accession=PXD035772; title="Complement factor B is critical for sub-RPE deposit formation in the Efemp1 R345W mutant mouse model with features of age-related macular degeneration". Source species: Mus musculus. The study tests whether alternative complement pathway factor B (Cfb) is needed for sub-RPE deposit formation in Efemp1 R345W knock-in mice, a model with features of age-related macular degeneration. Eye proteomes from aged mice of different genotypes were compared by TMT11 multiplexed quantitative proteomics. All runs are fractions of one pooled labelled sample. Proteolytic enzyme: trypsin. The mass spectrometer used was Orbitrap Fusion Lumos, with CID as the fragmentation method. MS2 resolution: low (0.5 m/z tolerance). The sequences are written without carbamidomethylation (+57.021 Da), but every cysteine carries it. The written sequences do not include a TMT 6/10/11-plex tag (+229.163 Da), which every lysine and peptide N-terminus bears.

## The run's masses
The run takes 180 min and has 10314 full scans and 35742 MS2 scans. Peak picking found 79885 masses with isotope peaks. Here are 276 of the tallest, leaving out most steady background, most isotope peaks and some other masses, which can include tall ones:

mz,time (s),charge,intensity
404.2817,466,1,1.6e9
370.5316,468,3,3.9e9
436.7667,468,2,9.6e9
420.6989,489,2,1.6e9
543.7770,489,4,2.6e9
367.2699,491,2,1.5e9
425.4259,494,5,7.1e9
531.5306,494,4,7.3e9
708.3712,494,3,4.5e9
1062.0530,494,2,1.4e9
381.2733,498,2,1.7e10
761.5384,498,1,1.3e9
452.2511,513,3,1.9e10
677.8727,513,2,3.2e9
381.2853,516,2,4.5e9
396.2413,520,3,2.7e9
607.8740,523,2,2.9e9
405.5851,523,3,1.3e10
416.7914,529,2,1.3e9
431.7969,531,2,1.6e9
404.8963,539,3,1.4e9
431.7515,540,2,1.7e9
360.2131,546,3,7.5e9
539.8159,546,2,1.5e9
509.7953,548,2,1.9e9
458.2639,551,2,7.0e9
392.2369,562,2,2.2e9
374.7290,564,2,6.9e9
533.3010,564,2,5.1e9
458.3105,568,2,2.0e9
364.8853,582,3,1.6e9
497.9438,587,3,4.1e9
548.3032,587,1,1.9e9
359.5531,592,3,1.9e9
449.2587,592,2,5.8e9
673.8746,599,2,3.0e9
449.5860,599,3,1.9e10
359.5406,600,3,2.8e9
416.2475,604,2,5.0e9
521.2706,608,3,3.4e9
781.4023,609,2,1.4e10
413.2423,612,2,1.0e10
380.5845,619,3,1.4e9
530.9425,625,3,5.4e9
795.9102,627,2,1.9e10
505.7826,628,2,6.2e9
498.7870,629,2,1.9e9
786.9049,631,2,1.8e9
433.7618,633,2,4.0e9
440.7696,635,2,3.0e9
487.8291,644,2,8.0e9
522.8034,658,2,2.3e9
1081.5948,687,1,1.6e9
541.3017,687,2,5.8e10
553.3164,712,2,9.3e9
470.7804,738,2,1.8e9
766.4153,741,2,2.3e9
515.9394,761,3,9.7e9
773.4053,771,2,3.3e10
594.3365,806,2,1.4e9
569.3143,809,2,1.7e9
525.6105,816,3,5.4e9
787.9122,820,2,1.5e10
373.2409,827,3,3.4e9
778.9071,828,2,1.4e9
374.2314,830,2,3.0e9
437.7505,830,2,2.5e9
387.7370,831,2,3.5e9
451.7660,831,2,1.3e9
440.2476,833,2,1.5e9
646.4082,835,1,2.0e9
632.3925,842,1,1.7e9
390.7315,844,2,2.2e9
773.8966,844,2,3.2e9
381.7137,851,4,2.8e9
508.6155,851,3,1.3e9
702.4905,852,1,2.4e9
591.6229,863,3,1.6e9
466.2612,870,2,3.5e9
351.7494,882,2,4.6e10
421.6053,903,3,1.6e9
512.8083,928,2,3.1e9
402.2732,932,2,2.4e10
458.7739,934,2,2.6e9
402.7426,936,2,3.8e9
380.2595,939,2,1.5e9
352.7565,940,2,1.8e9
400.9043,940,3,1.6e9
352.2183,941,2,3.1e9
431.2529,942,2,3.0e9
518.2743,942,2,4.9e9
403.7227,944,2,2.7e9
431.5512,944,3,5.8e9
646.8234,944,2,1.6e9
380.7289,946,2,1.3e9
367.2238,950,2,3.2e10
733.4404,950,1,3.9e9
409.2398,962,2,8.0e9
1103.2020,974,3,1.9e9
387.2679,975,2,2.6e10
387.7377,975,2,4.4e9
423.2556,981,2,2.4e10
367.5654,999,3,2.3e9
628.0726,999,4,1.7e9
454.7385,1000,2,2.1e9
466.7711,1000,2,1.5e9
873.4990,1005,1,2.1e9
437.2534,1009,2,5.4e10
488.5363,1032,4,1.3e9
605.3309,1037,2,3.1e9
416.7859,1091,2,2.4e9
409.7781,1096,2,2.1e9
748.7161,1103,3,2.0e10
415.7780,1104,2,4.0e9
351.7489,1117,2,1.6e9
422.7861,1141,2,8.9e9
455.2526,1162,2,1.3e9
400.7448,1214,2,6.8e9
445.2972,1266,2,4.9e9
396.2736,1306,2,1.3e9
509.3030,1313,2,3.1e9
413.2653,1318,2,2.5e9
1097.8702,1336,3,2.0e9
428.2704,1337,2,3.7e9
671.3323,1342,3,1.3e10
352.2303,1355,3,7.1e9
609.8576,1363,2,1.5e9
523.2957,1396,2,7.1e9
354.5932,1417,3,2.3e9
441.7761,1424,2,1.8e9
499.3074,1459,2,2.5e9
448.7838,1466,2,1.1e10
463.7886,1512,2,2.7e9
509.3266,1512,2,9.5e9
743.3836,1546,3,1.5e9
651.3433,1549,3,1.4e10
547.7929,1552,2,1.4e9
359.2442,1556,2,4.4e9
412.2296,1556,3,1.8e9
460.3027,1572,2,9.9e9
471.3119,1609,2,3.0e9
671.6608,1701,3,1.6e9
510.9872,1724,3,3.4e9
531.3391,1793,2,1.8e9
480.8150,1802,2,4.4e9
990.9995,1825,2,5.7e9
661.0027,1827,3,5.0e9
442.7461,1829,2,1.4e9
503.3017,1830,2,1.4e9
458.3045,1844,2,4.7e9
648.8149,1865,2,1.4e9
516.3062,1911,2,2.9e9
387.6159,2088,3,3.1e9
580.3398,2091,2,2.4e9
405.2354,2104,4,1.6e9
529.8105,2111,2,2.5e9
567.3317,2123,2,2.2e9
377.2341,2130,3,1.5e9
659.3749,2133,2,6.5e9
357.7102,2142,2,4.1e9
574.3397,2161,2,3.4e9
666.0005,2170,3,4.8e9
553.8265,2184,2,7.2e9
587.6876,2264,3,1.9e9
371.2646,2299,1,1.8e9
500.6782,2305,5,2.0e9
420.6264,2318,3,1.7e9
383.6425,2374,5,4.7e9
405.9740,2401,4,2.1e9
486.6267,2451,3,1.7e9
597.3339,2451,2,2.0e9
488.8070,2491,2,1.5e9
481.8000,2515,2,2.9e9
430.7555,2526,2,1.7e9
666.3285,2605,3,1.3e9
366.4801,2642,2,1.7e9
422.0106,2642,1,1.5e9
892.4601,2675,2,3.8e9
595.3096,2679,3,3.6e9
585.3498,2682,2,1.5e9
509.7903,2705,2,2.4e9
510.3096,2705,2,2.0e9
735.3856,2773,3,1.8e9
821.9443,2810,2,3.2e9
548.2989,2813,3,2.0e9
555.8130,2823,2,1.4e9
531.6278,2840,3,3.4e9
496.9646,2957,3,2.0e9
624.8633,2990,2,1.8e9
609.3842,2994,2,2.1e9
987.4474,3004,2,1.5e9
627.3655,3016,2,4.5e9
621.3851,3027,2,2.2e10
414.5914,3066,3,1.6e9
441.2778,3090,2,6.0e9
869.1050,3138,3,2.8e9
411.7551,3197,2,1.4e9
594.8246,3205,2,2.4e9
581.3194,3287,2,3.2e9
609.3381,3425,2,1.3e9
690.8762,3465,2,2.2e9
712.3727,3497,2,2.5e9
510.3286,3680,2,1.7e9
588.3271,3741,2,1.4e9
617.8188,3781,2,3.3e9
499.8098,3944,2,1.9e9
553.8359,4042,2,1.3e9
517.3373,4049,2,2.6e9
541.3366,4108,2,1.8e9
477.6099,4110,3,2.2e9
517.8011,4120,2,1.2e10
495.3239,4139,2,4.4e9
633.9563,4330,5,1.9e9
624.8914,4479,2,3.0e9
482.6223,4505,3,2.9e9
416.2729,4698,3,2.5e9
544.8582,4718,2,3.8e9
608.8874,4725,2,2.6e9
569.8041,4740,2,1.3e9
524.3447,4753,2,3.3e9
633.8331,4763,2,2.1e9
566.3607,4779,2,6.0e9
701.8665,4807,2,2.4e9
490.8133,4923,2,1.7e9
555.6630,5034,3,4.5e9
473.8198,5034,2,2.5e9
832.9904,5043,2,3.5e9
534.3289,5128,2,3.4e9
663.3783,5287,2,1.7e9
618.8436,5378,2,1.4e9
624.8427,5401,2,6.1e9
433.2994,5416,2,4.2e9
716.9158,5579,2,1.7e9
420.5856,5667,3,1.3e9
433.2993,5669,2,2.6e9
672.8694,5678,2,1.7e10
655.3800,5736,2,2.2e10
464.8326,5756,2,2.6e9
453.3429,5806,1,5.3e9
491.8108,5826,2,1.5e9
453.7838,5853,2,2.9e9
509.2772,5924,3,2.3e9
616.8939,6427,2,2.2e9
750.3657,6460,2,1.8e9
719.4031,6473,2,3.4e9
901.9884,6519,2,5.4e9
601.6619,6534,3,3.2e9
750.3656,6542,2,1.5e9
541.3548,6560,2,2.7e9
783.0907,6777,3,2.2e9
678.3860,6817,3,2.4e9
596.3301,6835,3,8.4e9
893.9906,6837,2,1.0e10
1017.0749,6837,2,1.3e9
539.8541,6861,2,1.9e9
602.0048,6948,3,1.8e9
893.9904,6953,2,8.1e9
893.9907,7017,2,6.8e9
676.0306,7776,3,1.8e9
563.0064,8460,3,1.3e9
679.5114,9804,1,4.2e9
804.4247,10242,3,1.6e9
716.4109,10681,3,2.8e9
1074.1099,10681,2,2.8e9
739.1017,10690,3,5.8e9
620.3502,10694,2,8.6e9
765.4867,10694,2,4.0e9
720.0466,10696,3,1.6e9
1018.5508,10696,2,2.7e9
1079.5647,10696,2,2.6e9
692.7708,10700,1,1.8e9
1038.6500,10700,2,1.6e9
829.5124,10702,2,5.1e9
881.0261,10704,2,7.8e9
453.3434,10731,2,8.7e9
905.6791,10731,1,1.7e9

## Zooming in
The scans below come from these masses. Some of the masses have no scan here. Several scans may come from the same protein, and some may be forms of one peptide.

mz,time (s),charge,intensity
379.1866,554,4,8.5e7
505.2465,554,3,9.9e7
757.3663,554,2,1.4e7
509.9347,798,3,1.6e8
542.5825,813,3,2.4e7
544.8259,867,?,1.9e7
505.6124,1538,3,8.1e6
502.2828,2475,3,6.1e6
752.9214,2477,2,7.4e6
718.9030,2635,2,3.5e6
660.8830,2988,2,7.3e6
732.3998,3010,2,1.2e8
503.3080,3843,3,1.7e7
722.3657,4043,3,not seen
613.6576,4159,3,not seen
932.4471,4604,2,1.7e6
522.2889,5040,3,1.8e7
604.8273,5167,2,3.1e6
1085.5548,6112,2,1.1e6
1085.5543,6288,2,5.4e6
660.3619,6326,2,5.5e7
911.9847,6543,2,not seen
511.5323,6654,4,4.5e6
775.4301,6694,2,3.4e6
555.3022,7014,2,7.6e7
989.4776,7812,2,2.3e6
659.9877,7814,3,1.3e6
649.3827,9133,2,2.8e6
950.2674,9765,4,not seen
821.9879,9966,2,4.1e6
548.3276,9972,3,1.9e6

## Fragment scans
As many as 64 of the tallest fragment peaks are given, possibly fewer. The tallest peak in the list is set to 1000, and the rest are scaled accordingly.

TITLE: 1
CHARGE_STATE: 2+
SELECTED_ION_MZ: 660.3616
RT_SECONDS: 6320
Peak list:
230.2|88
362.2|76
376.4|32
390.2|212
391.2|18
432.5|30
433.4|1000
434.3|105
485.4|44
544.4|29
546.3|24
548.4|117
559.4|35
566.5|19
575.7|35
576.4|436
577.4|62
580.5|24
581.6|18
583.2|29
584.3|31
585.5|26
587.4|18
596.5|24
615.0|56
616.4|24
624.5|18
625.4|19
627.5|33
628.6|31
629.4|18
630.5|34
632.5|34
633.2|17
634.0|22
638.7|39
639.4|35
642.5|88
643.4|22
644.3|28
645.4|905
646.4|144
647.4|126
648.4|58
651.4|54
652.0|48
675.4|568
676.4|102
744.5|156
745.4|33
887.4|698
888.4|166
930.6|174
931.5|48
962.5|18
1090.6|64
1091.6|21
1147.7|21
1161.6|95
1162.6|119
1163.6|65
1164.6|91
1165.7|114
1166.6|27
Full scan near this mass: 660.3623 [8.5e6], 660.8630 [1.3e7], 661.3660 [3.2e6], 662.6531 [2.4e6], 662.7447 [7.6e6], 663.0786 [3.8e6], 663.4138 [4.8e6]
Sequence: CWVPDGK
Match confidence: 0.99
Fragment ions:
- 376.4: y1
- 433.4: y2
- 548.4: y3
- 645.4: y4
- 744.5: y5
- 930.6: y6
- 390.2: b1
- 576.4: b2
- 675.4: b3
- 887.4: b5
- 627.5: y4-H2O
- 362.2: a1
- 651.4: parent-H2O 2+
- 391.2: b1 M+1
- 434.3: y2 M+1
- 577.4: b2 M+1
- 646.4: y4 M+1
- 676.4: b3 M+1
- 745.4: y5 M+1
- 888.4: b5 M+1
- 931.5: y6 M+1

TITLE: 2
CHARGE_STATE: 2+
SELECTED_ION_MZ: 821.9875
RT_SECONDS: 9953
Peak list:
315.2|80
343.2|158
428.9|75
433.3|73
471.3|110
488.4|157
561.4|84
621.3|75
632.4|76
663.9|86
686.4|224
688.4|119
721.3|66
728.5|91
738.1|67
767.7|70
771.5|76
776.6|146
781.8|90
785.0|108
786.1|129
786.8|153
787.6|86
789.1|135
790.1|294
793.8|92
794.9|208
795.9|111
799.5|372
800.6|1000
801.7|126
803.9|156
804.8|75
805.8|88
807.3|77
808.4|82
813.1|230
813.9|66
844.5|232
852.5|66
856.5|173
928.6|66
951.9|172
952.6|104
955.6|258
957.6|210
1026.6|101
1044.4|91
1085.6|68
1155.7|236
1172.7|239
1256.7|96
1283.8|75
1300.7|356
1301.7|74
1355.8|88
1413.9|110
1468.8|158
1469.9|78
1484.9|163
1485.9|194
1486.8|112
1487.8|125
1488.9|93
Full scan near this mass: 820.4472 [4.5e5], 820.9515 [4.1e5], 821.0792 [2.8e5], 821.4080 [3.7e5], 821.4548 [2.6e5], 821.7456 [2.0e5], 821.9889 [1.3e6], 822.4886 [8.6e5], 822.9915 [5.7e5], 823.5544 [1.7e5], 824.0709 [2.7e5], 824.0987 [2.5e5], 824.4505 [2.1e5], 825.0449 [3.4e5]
Sequence: LQSQLGVAETVLR
Match confidence: 0.99
Fragment ions:
- 488.4: y4
- 688.4: y6
- 844.5: y8
- 957.6: y9
- 1085.6: y10
- 1172.7: y11
- 1300.7: y12
- 343.2: b1
- 686.4: b4
- 799.5: b5
- 856.5: b6
- 955.6: b7
- 1026.6: b8
- 1155.7: b9
- 1256.7: b10
- 1355.8: b11
- 1468.8: b12
- 1283.8: y12-NH3
- 315.2: a1
- 771.5: a5
- 471.3: b2 or y4-NH3
- 813.1: parent-H2O 2+
- 1301.7: y12 M+1
- 1469.9: b12 M+1

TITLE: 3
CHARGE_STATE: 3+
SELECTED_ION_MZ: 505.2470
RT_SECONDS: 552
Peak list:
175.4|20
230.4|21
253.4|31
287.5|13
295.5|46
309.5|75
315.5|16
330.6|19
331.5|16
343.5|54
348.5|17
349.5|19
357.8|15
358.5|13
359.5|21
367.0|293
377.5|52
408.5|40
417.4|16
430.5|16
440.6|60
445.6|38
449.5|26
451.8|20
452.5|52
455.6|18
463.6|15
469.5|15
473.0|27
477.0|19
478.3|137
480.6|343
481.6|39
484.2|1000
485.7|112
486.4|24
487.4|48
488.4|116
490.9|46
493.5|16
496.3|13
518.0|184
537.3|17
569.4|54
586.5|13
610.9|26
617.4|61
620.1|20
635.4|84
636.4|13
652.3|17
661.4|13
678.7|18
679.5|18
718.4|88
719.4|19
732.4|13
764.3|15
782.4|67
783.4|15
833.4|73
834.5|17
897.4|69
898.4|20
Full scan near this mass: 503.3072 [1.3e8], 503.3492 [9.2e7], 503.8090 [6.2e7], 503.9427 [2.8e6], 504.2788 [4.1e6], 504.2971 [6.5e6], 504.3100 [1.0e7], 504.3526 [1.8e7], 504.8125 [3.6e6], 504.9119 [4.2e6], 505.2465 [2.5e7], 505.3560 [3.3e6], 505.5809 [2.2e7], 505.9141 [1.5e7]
Sequence: LHHDM(ox)EETTR
Match confidence: 0.99
Fragment ions:
- 175.4: y1
- 377.5: y3
- 635.4: y5
- 782.4: y6
- 897.4: y7
- 449.5: y7 2+
- 518.0: y8 2+
- 343.5: b1
- 480.6: b2
- 617.4: b3
- 367.0: b4 2+
- 569.4: b7 2+
- 488.4: y4-H2O
- 452.5: a2
- 481.6: b2 M+1
- 636.4: y5 M+1
- 783.4: y6 M+1
- 898.4: y7 M+1

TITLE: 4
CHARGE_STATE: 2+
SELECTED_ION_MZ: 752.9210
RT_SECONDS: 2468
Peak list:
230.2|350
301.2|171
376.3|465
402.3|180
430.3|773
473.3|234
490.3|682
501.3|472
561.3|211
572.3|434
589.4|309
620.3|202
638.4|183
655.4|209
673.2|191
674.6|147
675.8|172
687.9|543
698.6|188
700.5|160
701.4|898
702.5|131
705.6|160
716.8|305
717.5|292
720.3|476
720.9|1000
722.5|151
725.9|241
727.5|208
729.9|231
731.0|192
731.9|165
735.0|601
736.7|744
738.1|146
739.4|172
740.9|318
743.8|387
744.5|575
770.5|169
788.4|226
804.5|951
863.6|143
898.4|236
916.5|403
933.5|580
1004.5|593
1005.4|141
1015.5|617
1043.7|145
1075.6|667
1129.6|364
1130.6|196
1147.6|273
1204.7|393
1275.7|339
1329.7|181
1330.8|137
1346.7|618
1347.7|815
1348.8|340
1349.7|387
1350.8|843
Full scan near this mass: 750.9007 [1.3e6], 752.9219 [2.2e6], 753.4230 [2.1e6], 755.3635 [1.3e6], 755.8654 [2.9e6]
Sequence: AEAAESQVNK
Match confidence: 0.99
Fragment ions:
- 376.3: y1
- 490.3: y2
- 589.4: y3
- 717.5: y4
- 804.5: y5
- 933.5: y6
- 1004.5: y7
- 1075.6: y8
- 1204.7: y9
- 301.2: b1
- 430.3: b2
- 501.3: b3
- 572.3: b4
- 701.4: b5
- 788.4: b6
- 916.5: b7
- 1015.5: b8
- 1129.6: b9
- 700.5: y4-NH3
- 898.4: b7-H2O
- 402.3: a2
- 473.3: a3 or y2-NH3
- 743.8: parent-H2O 2+
- 702.5: b5 M+1
- 1005.4: y7 M+1
- 1130.6: b9 M+1

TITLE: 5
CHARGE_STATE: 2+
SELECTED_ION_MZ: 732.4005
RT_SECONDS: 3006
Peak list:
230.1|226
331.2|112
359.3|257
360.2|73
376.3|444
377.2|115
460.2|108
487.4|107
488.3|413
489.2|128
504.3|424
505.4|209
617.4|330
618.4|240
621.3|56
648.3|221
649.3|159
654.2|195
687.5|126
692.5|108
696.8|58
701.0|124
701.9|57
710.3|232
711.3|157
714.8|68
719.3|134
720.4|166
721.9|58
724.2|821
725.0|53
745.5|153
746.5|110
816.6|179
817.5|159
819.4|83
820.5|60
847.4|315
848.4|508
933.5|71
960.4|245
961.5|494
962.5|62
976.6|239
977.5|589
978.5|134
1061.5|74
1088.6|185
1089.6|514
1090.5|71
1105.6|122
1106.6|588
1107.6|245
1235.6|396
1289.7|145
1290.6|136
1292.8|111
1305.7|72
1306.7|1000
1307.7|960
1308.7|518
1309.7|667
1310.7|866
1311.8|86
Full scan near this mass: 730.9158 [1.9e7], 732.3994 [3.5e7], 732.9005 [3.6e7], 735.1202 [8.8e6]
Sequence: EECAQLQK
Match confidence: 0.99
Fragment ions:
- 376.3: y1
- 504.3: y2
- 617.4: y3
- 745.5: y4
- 816.6: y5
- 976.6: y6
- 1105.6: y7
- 359.3: b1
- 488.3: b2
- 648.3: b3
- 719.3: b4
- 847.4: b5
- 960.4: b6
- 487.4: y2-NH3
- 331.2: a1
- 460.2: a2
- 819.4: a5
- 1088.6: b7 or y7-NH3
- 724.2: parent-NH3 2+
- 360.2: b1 M+1
- 377.2: y1 M+1
- 489.2: b2 M+1

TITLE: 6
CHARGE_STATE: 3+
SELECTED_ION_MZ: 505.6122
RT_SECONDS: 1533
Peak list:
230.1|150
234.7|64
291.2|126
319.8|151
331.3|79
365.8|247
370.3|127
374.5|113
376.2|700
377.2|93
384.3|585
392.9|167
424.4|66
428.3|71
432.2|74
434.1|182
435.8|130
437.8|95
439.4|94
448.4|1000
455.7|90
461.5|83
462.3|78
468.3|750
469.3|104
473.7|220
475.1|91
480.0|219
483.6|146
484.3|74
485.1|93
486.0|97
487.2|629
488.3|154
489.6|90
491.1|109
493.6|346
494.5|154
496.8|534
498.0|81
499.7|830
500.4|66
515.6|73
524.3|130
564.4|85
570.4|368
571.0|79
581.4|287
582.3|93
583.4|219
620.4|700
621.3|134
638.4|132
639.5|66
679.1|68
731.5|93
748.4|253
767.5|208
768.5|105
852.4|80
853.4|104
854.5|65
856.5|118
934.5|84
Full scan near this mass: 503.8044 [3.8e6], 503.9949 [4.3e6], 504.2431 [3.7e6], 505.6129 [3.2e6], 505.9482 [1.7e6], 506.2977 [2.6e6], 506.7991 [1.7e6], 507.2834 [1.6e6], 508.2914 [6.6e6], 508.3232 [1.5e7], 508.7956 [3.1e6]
Sequence: THLGEQDEK
Match confidence: 0.99
Fragment ions:
- 376.2: y1
- 620.4: y3
- 748.4: y4
- 934.5: y6
- 524.3: y7 2+
- 331.3: b1
- 468.3: b2
- 234.7: b2 2+
- 581.4: b3
- 291.2: b3 2+
- 638.4: b4
- 319.8: b4 2+
- 767.5: b5
- 384.3: b5 2+
- 448.4: b6 2+
- 570.4: b8 2+
- 496.8: b7-H2O 2+
- 439.4: y5 2+ or b6-H2O 2+
- 499.7: parent-H2O 3+
- 377.2: y1 M+1
- 469.3: b2 M+1
- 582.3: b3 M+1
- 621.3: y3 M+1
- 639.5: b4 M+1
- 768.5: b5 M+1

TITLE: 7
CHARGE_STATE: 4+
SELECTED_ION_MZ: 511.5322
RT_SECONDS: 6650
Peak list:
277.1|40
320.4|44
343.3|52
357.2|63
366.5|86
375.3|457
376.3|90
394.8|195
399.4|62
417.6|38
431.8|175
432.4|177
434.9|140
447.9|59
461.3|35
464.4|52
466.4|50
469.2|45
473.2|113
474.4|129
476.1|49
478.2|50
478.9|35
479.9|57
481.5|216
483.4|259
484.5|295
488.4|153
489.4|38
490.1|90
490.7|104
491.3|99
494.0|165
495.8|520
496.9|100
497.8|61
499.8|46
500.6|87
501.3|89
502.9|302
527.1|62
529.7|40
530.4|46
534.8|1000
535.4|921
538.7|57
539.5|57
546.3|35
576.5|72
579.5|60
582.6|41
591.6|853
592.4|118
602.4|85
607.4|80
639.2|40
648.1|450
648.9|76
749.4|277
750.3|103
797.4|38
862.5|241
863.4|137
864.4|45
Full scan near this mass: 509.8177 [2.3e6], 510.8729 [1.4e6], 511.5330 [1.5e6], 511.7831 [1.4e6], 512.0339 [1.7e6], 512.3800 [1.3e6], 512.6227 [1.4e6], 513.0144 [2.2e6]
Sequence: ENEM(ox)LITVAHFHK
Match confidence: 0.99
Fragment ions:
- 797.4: y4
- 434.9: y5 2+
- 484.5: y6 2+
- 534.8: y7 2+
- 591.6: y8 2+
- 394.8: y8 3+
- 648.1: y9 2+
- 481.5: y10 3+
- 473.2: b2
- 602.4: b3
- 749.4: b4
- 375.3: b4 2+
- 862.5: b5
- 488.4: b6 2+
- 750.3: b4 M+1
- 863.4: b5 M+1

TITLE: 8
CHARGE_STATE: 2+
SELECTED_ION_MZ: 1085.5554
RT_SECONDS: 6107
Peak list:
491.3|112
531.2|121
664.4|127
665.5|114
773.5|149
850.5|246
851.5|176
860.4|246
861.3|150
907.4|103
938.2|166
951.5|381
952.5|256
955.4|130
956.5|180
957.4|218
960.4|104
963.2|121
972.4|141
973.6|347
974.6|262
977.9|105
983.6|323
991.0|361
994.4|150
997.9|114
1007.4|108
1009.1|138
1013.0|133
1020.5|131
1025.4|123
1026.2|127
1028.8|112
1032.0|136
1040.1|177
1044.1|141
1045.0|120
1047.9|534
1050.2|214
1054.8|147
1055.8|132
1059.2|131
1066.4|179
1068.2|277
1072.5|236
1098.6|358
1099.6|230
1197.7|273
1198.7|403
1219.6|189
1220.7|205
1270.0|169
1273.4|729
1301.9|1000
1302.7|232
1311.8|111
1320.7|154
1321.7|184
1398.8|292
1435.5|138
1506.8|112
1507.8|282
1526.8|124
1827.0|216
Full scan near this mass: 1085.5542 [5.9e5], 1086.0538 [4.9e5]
Sequence: N(deam)GENQSIVFTGESGSGK
Match confidence: 0.80
Fragment ions:
- 664.4: y5
- 850.5: y7
- 951.5: y8
- 1098.6: y9
- 1197.7: y10
- 531.2: b3
- 773.5: b5
- 860.4: b6
- 973.6: b7
- 1072.5: b8
- 1219.6: b9
- 1320.7: b10
- 1506.8: b12
- 1507.8: y13-H2O
- 956.5: b7-NH3
- 861.3: b6 M+1
- 952.5: y8 M+1
- 974.6: b7 M+1
- 1099.6: y9 M+1

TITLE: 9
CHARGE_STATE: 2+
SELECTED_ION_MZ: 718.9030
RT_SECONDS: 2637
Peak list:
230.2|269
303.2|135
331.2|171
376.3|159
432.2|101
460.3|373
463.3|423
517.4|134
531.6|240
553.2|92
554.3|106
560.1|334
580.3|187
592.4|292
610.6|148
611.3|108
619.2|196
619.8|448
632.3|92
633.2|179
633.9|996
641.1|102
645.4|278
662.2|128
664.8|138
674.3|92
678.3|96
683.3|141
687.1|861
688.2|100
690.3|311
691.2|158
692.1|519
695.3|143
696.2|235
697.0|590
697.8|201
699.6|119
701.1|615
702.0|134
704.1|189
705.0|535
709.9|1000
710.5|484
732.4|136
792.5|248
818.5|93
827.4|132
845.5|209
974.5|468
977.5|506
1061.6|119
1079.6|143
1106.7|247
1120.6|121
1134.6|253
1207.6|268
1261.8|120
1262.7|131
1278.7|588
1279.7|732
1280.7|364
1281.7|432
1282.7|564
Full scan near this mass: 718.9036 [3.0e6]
Sequence: TEGQSLESK
Match confidence: 0.99
Fragment ions:
- 376.3: y1
- 463.3: y2
- 592.4: y3
- 792.5: y5
- 977.5: y7
- 1106.7: y8
- 331.2: b1
- 460.3: b2
- 645.4: b4
- 732.4: b5
- 845.5: b6
- 974.5: b7
- 1061.6: b8
- 827.4: b6-H2O
- 303.2: a1
- 432.2: a2
- 709.9: parent-H2O 2+

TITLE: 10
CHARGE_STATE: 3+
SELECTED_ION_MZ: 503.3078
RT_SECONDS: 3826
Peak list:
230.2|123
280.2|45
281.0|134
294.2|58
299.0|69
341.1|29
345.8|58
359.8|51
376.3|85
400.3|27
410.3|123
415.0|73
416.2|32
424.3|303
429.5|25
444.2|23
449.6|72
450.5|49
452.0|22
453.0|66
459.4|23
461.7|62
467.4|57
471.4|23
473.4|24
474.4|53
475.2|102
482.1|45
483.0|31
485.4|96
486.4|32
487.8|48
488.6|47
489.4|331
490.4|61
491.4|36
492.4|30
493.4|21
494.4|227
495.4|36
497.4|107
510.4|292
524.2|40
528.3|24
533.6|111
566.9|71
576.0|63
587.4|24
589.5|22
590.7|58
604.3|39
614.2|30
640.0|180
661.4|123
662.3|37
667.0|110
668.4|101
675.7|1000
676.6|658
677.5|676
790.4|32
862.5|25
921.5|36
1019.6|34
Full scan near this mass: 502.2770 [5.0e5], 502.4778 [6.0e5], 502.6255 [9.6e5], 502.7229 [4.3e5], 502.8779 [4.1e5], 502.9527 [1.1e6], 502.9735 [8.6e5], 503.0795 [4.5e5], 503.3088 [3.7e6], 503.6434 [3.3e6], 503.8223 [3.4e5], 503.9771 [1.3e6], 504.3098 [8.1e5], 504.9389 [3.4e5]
Sequence: KMEGDLK
Match confidence: 0.99
Fragment ions:
- 376.3: y1
- 489.4: y2
- 604.3: y3
- 661.4: y4
- 790.4: y5
- 921.5: y6
- 424.3: b3 2+
- 1019.6: b5
- 510.4: b5 2+
- 566.9: b6 2+
- 497.4: parent-H2O 3+
- 490.4: y2 M+1
- 662.3: y4 M+1

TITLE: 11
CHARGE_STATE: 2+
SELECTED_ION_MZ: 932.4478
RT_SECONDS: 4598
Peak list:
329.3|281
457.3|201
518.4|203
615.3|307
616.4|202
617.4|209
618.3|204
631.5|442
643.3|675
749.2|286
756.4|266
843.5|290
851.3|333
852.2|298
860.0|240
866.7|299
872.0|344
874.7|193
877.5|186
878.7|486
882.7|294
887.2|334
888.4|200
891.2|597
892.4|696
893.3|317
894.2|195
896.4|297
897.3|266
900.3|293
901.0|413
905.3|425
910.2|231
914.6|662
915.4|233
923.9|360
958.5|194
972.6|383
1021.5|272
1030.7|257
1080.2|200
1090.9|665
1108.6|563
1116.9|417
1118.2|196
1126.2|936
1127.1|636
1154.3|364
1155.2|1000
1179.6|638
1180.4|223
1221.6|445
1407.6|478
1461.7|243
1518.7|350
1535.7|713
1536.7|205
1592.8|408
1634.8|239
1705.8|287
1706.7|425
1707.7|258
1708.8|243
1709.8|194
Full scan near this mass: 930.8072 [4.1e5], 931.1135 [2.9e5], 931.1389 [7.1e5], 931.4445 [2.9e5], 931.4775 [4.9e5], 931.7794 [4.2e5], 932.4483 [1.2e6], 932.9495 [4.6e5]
Sequence: VQGELSESNCGAMPR
Match confidence: 0.99
Fragment ions:
- 892.4: y8
- 1021.5: y9
- 1108.6: y10
- 1221.6: y11
- 1407.6: y13
- 1535.7: y14
- 329.3: b1
- 643.3: b4
- 756.4: b5
- 843.5: b6
- 972.6: b7
- 1461.7: b12
- 1592.8: b13
- 457.3: b2 or y4-NH3
- 923.9: parent-H2O 2+
- 893.3: y8 M+1
- 1536.7: y14 M+1

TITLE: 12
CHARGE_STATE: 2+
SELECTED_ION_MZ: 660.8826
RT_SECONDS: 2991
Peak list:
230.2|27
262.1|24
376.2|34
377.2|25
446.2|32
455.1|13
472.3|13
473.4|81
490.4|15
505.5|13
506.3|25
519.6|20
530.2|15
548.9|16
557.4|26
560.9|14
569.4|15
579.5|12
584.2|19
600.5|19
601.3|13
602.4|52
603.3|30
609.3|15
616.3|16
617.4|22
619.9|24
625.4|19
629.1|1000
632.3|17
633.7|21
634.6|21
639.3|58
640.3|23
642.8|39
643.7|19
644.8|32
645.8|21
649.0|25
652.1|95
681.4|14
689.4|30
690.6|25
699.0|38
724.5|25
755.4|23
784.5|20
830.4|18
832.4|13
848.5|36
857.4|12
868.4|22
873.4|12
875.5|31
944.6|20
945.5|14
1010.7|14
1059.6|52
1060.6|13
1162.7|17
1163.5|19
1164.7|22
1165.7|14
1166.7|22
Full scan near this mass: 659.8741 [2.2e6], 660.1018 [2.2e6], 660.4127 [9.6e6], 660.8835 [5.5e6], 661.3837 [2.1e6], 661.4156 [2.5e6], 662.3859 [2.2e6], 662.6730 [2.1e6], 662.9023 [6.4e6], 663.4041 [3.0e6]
Sequence: M(ox)AAISEPK
Match confidence: 0.90
Fragment ions:
- 376.2: y1
- 473.4: y2
- 602.4: y3
- 689.4: y4
- 944.6: y7
- 377.2: b1
- 848.5: b6
- 784.5: y5-H2O
- 652.1: parent-H2O 2+

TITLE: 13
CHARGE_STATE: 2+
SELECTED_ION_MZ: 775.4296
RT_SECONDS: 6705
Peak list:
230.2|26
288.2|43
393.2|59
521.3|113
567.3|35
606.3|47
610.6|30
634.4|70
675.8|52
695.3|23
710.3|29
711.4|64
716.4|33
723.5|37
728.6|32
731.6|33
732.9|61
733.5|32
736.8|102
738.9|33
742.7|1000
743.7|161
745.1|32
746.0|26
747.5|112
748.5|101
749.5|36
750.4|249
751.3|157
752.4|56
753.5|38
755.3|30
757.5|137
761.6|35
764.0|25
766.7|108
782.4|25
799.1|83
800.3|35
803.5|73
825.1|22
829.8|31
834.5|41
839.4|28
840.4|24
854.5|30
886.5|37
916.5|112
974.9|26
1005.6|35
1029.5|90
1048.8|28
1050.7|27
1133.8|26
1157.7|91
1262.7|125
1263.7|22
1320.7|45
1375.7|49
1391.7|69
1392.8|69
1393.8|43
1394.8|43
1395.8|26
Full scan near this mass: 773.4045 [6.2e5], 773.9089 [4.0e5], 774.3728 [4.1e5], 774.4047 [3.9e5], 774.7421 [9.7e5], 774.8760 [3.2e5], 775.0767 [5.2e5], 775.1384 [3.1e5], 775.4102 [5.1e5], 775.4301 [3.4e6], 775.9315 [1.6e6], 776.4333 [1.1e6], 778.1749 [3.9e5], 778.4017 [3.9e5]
Sequence: YQILSGNQELR
Match confidence: 0.99
Fragment ions:
- 288.2: y2
- 716.4: y6
- 803.5: y7
- 916.5: y8
- 1029.5: y9
- 1157.7: y10
- 393.2: b1
- 521.3: b2
- 634.4: b3
- 747.5: b4
- 834.5: b5
- 1005.6: b7
- 1133.8: b8
- 1262.7: b9
- 1375.7: b10
- 606.3: a3
- 766.7: parent-H2O 2+
- 1263.7: b9 M+1

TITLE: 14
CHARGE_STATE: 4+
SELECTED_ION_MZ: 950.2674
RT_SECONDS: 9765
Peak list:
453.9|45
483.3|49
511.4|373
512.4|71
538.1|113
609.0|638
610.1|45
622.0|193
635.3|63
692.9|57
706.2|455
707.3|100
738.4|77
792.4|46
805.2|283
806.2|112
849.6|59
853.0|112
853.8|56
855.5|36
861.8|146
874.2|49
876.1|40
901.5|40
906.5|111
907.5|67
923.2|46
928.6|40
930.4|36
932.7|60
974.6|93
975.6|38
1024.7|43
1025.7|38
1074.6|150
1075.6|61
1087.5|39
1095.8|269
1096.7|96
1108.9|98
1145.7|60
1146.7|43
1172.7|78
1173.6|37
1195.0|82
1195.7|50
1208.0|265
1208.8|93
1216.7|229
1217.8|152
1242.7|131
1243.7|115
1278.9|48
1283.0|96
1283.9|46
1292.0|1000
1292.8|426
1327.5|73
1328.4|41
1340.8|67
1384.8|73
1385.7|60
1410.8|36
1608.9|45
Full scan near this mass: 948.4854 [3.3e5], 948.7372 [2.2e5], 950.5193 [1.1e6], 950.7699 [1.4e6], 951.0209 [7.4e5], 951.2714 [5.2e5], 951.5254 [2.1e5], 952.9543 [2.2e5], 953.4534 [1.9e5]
Sequence: APLPPSGPAQAPAPTPAPTQLPTPAPAPAPAPASGPGPR
Match confidence: 0.90
Fragment ions:
- 483.3: y5
- 738.4: y8
- 906.5: y10
- 453.9: y10 2+
- 1074.6: y12
- 538.1: y12 2+
- 1242.7: y14
- 622.0: y14 2+
- 1410.8: y16
- 706.2: y16 2+
- 1608.9: y18
- 805.2: y18 2+
- 861.8: y19 2+
- 1024.7: y22 2+
- 1108.9: y24 2+
- 1208.0: y26 2+
- 1292.0: y28 2+
- 511.4: b3
- 849.6: b7
- 1216.7: b11
- 609.0: b11 2+
- 1384.8: b13
- 1095.8: b21 2+
- 1195.0: b23 2+
- 1278.9: b25 2+
- 1283.0: y28-H2O 2+
- 928.6: b8-H2O
- 512.4: b3 M+1
- 907.5: y10 M+1
- 1075.6: y12 M+1
- 1217.8: b11 M+1
- 1243.7: y14 M+1
- 1385.7: b13 M+1

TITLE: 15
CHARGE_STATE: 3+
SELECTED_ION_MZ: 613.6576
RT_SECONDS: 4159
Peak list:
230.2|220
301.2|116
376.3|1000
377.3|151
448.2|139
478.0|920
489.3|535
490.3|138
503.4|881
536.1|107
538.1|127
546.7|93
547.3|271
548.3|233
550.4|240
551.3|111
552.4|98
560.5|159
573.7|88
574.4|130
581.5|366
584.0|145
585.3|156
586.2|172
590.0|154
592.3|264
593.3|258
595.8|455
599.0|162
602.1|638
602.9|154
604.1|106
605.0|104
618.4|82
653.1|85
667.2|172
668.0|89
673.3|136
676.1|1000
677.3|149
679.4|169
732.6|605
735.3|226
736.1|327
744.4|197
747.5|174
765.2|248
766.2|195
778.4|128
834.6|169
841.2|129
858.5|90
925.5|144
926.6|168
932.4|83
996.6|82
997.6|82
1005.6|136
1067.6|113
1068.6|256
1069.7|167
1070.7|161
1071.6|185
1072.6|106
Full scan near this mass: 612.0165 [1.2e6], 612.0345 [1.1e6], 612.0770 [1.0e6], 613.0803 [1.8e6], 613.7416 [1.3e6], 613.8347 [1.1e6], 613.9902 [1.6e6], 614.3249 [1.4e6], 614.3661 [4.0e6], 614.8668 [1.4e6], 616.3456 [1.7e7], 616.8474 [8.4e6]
Sequence: TAAEAANM(ox)SEELK
Match confidence: 0.99
Fragment ions:
- 376.3: y1
- 489.3: y2
- 618.4: y3
- 747.5: y4
- 834.6: y5
- 584.0: y8 2+
- 673.3: b5
- 744.4: b6
- 858.5: b7
- 1005.6: b8
- 503.4: b8 2+
- 546.7: b9 2+
- 676.1: b11 2+
- 732.6: b12 2+
- 574.4: a4
- 377.3: y1 M+1
- 490.3: y2 M+1

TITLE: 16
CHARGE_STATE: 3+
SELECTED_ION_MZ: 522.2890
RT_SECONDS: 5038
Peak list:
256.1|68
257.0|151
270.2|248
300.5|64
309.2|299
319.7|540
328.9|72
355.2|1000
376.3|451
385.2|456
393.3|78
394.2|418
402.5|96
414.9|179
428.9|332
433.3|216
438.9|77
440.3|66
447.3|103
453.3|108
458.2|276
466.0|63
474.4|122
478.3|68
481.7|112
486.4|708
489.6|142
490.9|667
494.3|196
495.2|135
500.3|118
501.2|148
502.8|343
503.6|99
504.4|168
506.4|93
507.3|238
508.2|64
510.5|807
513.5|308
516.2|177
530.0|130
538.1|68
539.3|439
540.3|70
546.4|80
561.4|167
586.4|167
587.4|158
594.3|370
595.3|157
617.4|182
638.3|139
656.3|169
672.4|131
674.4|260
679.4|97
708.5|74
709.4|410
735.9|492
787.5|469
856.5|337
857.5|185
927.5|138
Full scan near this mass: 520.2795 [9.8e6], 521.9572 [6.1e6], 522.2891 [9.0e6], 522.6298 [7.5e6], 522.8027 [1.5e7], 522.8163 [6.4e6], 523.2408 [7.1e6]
Sequence: ATHVAFDSMK
Match confidence: 0.99
Fragment ions:
- 376.3: y1
- 507.3: y2
- 594.3: y3
- 927.5: y6
- 513.5: y7 2+
- 539.3: b3
- 270.2: b3 2+
- 638.3: b4
- 319.7: b4 2+
- 355.2: b5 2+
- 486.4: b7 2+
- 530.0: b8 2+
- 586.4: b9-H2O 2+
- 428.9: y5 2+ or b6 2+
- 709.4: y4 or b5
- 856.5: y5 or b6
- 516.2: parent-H2O 3+
- 508.2: y2 M+1
- 540.3: b3 M+1

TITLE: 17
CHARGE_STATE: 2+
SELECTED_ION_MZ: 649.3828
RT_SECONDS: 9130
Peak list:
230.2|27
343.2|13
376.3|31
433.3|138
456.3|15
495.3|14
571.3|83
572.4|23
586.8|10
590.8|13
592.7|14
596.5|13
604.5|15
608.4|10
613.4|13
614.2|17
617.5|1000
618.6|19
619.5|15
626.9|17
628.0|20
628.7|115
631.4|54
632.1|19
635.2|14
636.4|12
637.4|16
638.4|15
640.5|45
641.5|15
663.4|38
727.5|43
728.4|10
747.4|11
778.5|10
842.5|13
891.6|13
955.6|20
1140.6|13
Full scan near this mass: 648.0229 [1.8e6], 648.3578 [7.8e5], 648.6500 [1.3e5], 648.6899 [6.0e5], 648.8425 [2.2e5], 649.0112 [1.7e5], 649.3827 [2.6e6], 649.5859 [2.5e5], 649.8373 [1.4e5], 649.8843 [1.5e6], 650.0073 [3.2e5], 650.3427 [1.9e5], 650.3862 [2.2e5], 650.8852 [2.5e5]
Sequence: ILDM(ox)FGK
Match confidence: 0.50
Competing matches: LLDM(ox)FGK, 0.50
Fragment ions for the first candidate:
- 376.3: y1
- 433.3: y2
- 727.5: y4
- 571.3: b3
- 640.5: parent-H2O 2+
- 572.4: b3 M+1
- 728.4: y4 M+1

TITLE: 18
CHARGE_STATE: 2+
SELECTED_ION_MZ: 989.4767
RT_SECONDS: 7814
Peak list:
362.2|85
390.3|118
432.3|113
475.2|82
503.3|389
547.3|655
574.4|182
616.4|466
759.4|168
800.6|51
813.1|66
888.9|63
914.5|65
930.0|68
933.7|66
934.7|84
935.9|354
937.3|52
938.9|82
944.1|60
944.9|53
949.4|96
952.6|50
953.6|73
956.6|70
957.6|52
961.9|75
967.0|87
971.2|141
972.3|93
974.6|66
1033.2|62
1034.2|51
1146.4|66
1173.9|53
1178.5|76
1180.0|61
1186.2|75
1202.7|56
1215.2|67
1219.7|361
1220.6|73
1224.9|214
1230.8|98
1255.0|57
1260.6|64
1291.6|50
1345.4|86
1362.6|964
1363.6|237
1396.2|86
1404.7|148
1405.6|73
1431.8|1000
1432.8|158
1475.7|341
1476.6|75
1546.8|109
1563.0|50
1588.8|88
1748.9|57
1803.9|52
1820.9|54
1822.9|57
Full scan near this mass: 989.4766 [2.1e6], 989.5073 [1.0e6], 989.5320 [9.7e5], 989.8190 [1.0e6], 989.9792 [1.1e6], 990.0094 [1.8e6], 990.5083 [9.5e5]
Sequence: CLLPSAQGSCGDWAAR
Match confidence: 0.90
Fragment ions:
- 1178.5: y11
- 1362.6: y13
- 1475.7: y14
- 1588.8: y15
- 390.3: b1
- 616.4: b3
- 800.6: b5
- 1803.9: b15
- 362.2: a1
- 475.2: a2
- 503.3: y4 or b2
- 1363.6: y13 M+1
- 1476.6: y14 M+1

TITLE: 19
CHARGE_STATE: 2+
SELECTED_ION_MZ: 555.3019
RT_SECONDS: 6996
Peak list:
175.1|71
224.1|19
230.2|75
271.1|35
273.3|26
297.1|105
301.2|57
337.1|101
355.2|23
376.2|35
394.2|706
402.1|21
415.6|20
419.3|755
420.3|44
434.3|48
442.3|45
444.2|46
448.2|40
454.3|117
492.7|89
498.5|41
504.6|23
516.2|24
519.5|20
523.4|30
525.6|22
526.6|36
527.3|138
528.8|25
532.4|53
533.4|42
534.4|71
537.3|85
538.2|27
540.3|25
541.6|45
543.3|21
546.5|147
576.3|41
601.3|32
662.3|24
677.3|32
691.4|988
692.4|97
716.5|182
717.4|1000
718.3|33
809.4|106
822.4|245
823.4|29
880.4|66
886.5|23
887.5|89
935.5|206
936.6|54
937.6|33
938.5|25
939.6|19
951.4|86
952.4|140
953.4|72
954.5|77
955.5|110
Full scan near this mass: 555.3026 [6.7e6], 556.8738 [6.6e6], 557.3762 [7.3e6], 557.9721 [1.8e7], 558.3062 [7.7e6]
Sequence: AFQDMLR
Match confidence: 0.99
Fragment ions:
- 175.1: y1
- 419.3: y3
- 534.4: y4
- 662.3: y5
- 809.4: y6
- 301.2: b1
- 448.2: b2
- 576.3: b3
- 691.4: b4
- 822.4: b5
- 935.5: b6
- 271.1: y2-NH3
- 402.1: y3-NH3
- 273.3: a1
- 546.5: parent-H2O 2+
- 692.4: b4 M+1
- 823.4: b5 M+1
- 936.6: b6 M+1

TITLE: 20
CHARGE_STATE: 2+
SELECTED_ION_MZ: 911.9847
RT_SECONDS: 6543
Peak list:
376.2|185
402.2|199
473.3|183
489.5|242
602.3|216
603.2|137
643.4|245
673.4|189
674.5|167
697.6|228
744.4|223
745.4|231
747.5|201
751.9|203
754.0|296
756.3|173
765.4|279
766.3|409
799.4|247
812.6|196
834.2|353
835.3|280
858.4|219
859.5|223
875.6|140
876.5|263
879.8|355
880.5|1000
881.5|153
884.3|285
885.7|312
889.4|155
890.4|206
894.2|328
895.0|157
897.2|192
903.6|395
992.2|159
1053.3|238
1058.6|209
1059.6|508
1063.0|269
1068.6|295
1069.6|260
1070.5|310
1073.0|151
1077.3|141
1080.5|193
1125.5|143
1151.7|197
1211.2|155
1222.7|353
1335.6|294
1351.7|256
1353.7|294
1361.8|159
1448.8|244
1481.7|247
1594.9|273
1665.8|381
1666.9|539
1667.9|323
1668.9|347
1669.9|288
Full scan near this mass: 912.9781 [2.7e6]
Compared with scan 15, this peptide measures about 16.00 Da lighter. Shared peaks include that scan's b5, b6, b7, y1, y2, y4 and y5.
Sequence: TAAEAANMSEELK
Match confidence: 0.99
Fragment ions:
- 376.2: y1
- 489.5: y2
- 747.5: y4
- 834.2: y5
- 402.2: b2
- 473.3: b3
- 602.3: b4
- 673.4: b5
- 744.4: b6
- 858.4: b7
- 1058.6: b9-H2O
- 1059.6: b9-NH3

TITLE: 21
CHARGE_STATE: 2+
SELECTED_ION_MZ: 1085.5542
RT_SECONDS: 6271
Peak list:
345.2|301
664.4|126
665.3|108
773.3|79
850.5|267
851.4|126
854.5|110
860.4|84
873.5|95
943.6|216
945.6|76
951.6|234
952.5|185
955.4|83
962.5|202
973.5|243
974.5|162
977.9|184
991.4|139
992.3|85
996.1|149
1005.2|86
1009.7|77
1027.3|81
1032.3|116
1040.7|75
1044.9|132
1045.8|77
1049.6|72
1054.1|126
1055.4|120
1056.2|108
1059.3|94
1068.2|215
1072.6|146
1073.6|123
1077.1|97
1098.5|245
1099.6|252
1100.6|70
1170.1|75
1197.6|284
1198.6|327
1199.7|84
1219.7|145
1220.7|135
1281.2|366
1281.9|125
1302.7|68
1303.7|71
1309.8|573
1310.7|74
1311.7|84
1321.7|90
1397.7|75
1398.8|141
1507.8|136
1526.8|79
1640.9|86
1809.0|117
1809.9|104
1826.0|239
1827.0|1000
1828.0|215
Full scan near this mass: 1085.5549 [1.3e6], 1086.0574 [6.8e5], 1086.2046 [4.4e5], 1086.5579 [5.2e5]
Sequence: N(deam)GENQSIVFTGESGSGK
Match confidence: 0.75
Competing matches: NGENQ(deam)SIVFTGESGSGK, 0.15; NGEN(deam)QSIVFTGESGSGK, 0.05
Fragment ions for the first candidate:
- 664.4: y5
- 850.5: y7
- 951.6: y8
- 1098.5: y9
- 1197.6: y10
- 1397.7: y12
- 1826.0: y16
- 345.2: b1
- 773.3: b5
- 860.4: b6
- 973.5: b7
- 1072.6: b8
- 1219.7: b9
- 1507.8: y13-H2O
- 1809.0: y16-NH3
- 955.4: b7-H2O
- 1302.7: b10-H2O
- 1303.7: b10-NH3
- 945.6: a7
- 851.4: y7 M+1
- 974.5: b7 M+1
- 1073.6: b8 M+1
- 1220.7: b9 M+1
- 1809.9: y16-NH3 M+1

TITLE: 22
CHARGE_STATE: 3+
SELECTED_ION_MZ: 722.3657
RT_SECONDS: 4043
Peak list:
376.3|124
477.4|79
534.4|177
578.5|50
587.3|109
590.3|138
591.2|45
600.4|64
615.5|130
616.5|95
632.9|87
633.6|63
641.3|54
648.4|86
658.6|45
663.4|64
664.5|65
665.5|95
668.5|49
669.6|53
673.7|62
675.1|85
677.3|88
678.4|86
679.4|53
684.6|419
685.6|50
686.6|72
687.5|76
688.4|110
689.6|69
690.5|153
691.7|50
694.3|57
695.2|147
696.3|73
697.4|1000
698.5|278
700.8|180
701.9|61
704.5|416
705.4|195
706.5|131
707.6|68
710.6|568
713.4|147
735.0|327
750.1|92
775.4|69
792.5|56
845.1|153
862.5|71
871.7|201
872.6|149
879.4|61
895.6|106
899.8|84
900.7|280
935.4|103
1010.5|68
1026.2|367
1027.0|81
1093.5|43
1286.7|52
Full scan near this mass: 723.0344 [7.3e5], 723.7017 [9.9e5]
Sequence: VDGPVPSEM(ox)ESSGNGTK
Match confidence: 0.85
Competing matches: VDGPVP(ox)SEMESSGNGTK, 0.10
Fragment ions for the first candidate:
- 376.3: y1
- 477.4: y2
- 534.4: y3
- 648.4: y4
- 792.5: y6
- 879.4: y7
- 578.5: y9 2+
- 686.6: y11 2+
- 735.0: y12 2+
- 697.4: b5
- 1010.5: b8
- 1286.7: b10
- 845.1: b15 2+
- 895.6: b16 2+
- 688.4: y5-NH3
- 862.5: y7-NH3
- 698.5: b5 M+1

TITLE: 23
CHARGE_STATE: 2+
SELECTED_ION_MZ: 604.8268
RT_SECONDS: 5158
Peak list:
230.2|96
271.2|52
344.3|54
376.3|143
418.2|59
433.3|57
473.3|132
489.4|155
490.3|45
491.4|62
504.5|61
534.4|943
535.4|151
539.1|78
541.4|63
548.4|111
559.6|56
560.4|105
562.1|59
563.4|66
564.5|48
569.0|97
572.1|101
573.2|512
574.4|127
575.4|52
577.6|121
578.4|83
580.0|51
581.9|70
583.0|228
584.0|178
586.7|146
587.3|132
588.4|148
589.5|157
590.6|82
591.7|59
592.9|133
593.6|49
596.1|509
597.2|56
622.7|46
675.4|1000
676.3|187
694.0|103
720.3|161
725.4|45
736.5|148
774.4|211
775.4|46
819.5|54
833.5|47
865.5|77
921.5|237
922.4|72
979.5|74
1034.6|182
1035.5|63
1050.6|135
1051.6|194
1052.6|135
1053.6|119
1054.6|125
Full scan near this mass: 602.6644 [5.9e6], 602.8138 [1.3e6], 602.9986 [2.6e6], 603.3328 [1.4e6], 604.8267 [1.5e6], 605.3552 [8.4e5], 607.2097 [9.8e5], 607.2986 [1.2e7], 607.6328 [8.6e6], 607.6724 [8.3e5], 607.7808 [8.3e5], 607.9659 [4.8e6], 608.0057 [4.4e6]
Sequence: NESDVFLR
Match confidence: 0.99
Fragment ions:
- 534.4: y4
- 736.5: y6
- 865.5: y7
- 433.3: y7 2+
- 344.3: b1
- 473.3: b2
- 560.4: b3
- 675.4: b4
- 774.4: b5
- 921.5: b6
- 1034.6: b7
- 271.2: y2-NH3
- 418.2: y3-NH3
- 596.1: parent-H2O 2+
- 535.4: y4 M+1
- 676.3: b4 M+1
- 775.4: b5 M+1
- 922.4: b6 M+1
- 1035.5: b7 M+1

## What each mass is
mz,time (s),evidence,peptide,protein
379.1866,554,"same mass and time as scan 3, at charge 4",LHHDM(ox)EETTR,Myh15
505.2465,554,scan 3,LHHDM(ox)EETTR,Myh15
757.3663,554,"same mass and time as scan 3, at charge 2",LHHDM(ox)EETTR,Myh15
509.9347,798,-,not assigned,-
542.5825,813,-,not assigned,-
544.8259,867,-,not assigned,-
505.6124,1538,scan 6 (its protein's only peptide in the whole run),THLGEQDEK,Znf691 (rests on one peptide)
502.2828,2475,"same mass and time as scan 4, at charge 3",AEAAESQVNK,Myh15
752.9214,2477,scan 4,AEAAESQVNK,Myh15
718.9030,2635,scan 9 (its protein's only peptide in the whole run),TEGQSLESK,Arhgef15 (rests on one peptide)
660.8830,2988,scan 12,M(ox)AAISEPK,Myh15
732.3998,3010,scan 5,EECAQLQK,Myh15
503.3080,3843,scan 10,KMEGDLK,Myh15
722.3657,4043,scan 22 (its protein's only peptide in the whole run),VDGPVPSEM(ox)ESSGNGTK (site uncertain),Mia2 (rests on one peptide)
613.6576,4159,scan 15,TAAEAANM(ox)SEELK,Myh15
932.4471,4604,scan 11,VQGELSESNCGAMPR,Cntnap1
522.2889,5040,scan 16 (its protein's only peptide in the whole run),ATHVAFDSMK,Agpat5 (rests on one peptide)
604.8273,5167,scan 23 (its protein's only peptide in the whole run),NESDVFLR,Utp4 (rests on one peptide)
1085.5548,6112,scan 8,N(deam)GENQSIVFTGESGSGK (uncertain),"Myh15, if the peptide is right"
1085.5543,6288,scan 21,N(deam)GENQSIVFTGESGSGK (site uncertain),Myh15
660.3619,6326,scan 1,CWVPDGK,Myh15
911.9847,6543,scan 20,TAAEAANMSEELK,Myh15
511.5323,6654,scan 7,ENEM(ox)LITVAHFHK,Usp7
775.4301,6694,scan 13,YQILSGNQELR,Myh15
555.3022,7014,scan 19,AFQDMLR,Myh15
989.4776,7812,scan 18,CLLPSAQGSCGDWAAR,Papln
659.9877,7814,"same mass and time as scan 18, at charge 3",CLLPSAQGSCGDWAAR,Papln
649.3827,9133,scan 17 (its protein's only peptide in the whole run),ILDM(ox)FGK (I or L uncertain),Gimap4 (rests on one peptide)
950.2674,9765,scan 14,APLPPSGPAQAPAPTPAPTQLPTPAPAPAPAPASGPGPR,Cntnap1
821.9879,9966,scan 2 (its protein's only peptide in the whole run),LQSQLGVAETVLR,Fyco1 (rests on one peptide)
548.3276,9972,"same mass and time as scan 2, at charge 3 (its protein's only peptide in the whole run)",LQSQLGVAETVLR,Fyco1 (rests on one peptide)

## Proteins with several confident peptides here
- Scans 1, 3, 4, 5, 10, 12, 13, 15, 19, 20 and 21: 10 peptides of Myosin, heavy chain 15 (Myh15, E9Q264). These scans cover residues 33-39, 158-181, 195-202, 279-289, 845-852, 1165-1174, 1608-1614, 1749-1761 and 1901-1910 of its 1925 residues. Scan 8 may belong here too.
- Scans 11 and 14: 2 peptides of Contactin-associated protein 1 (Cntnap1, O54991). These scans cover residues 1242-1256 and 1333-1371 of its 1385 residues.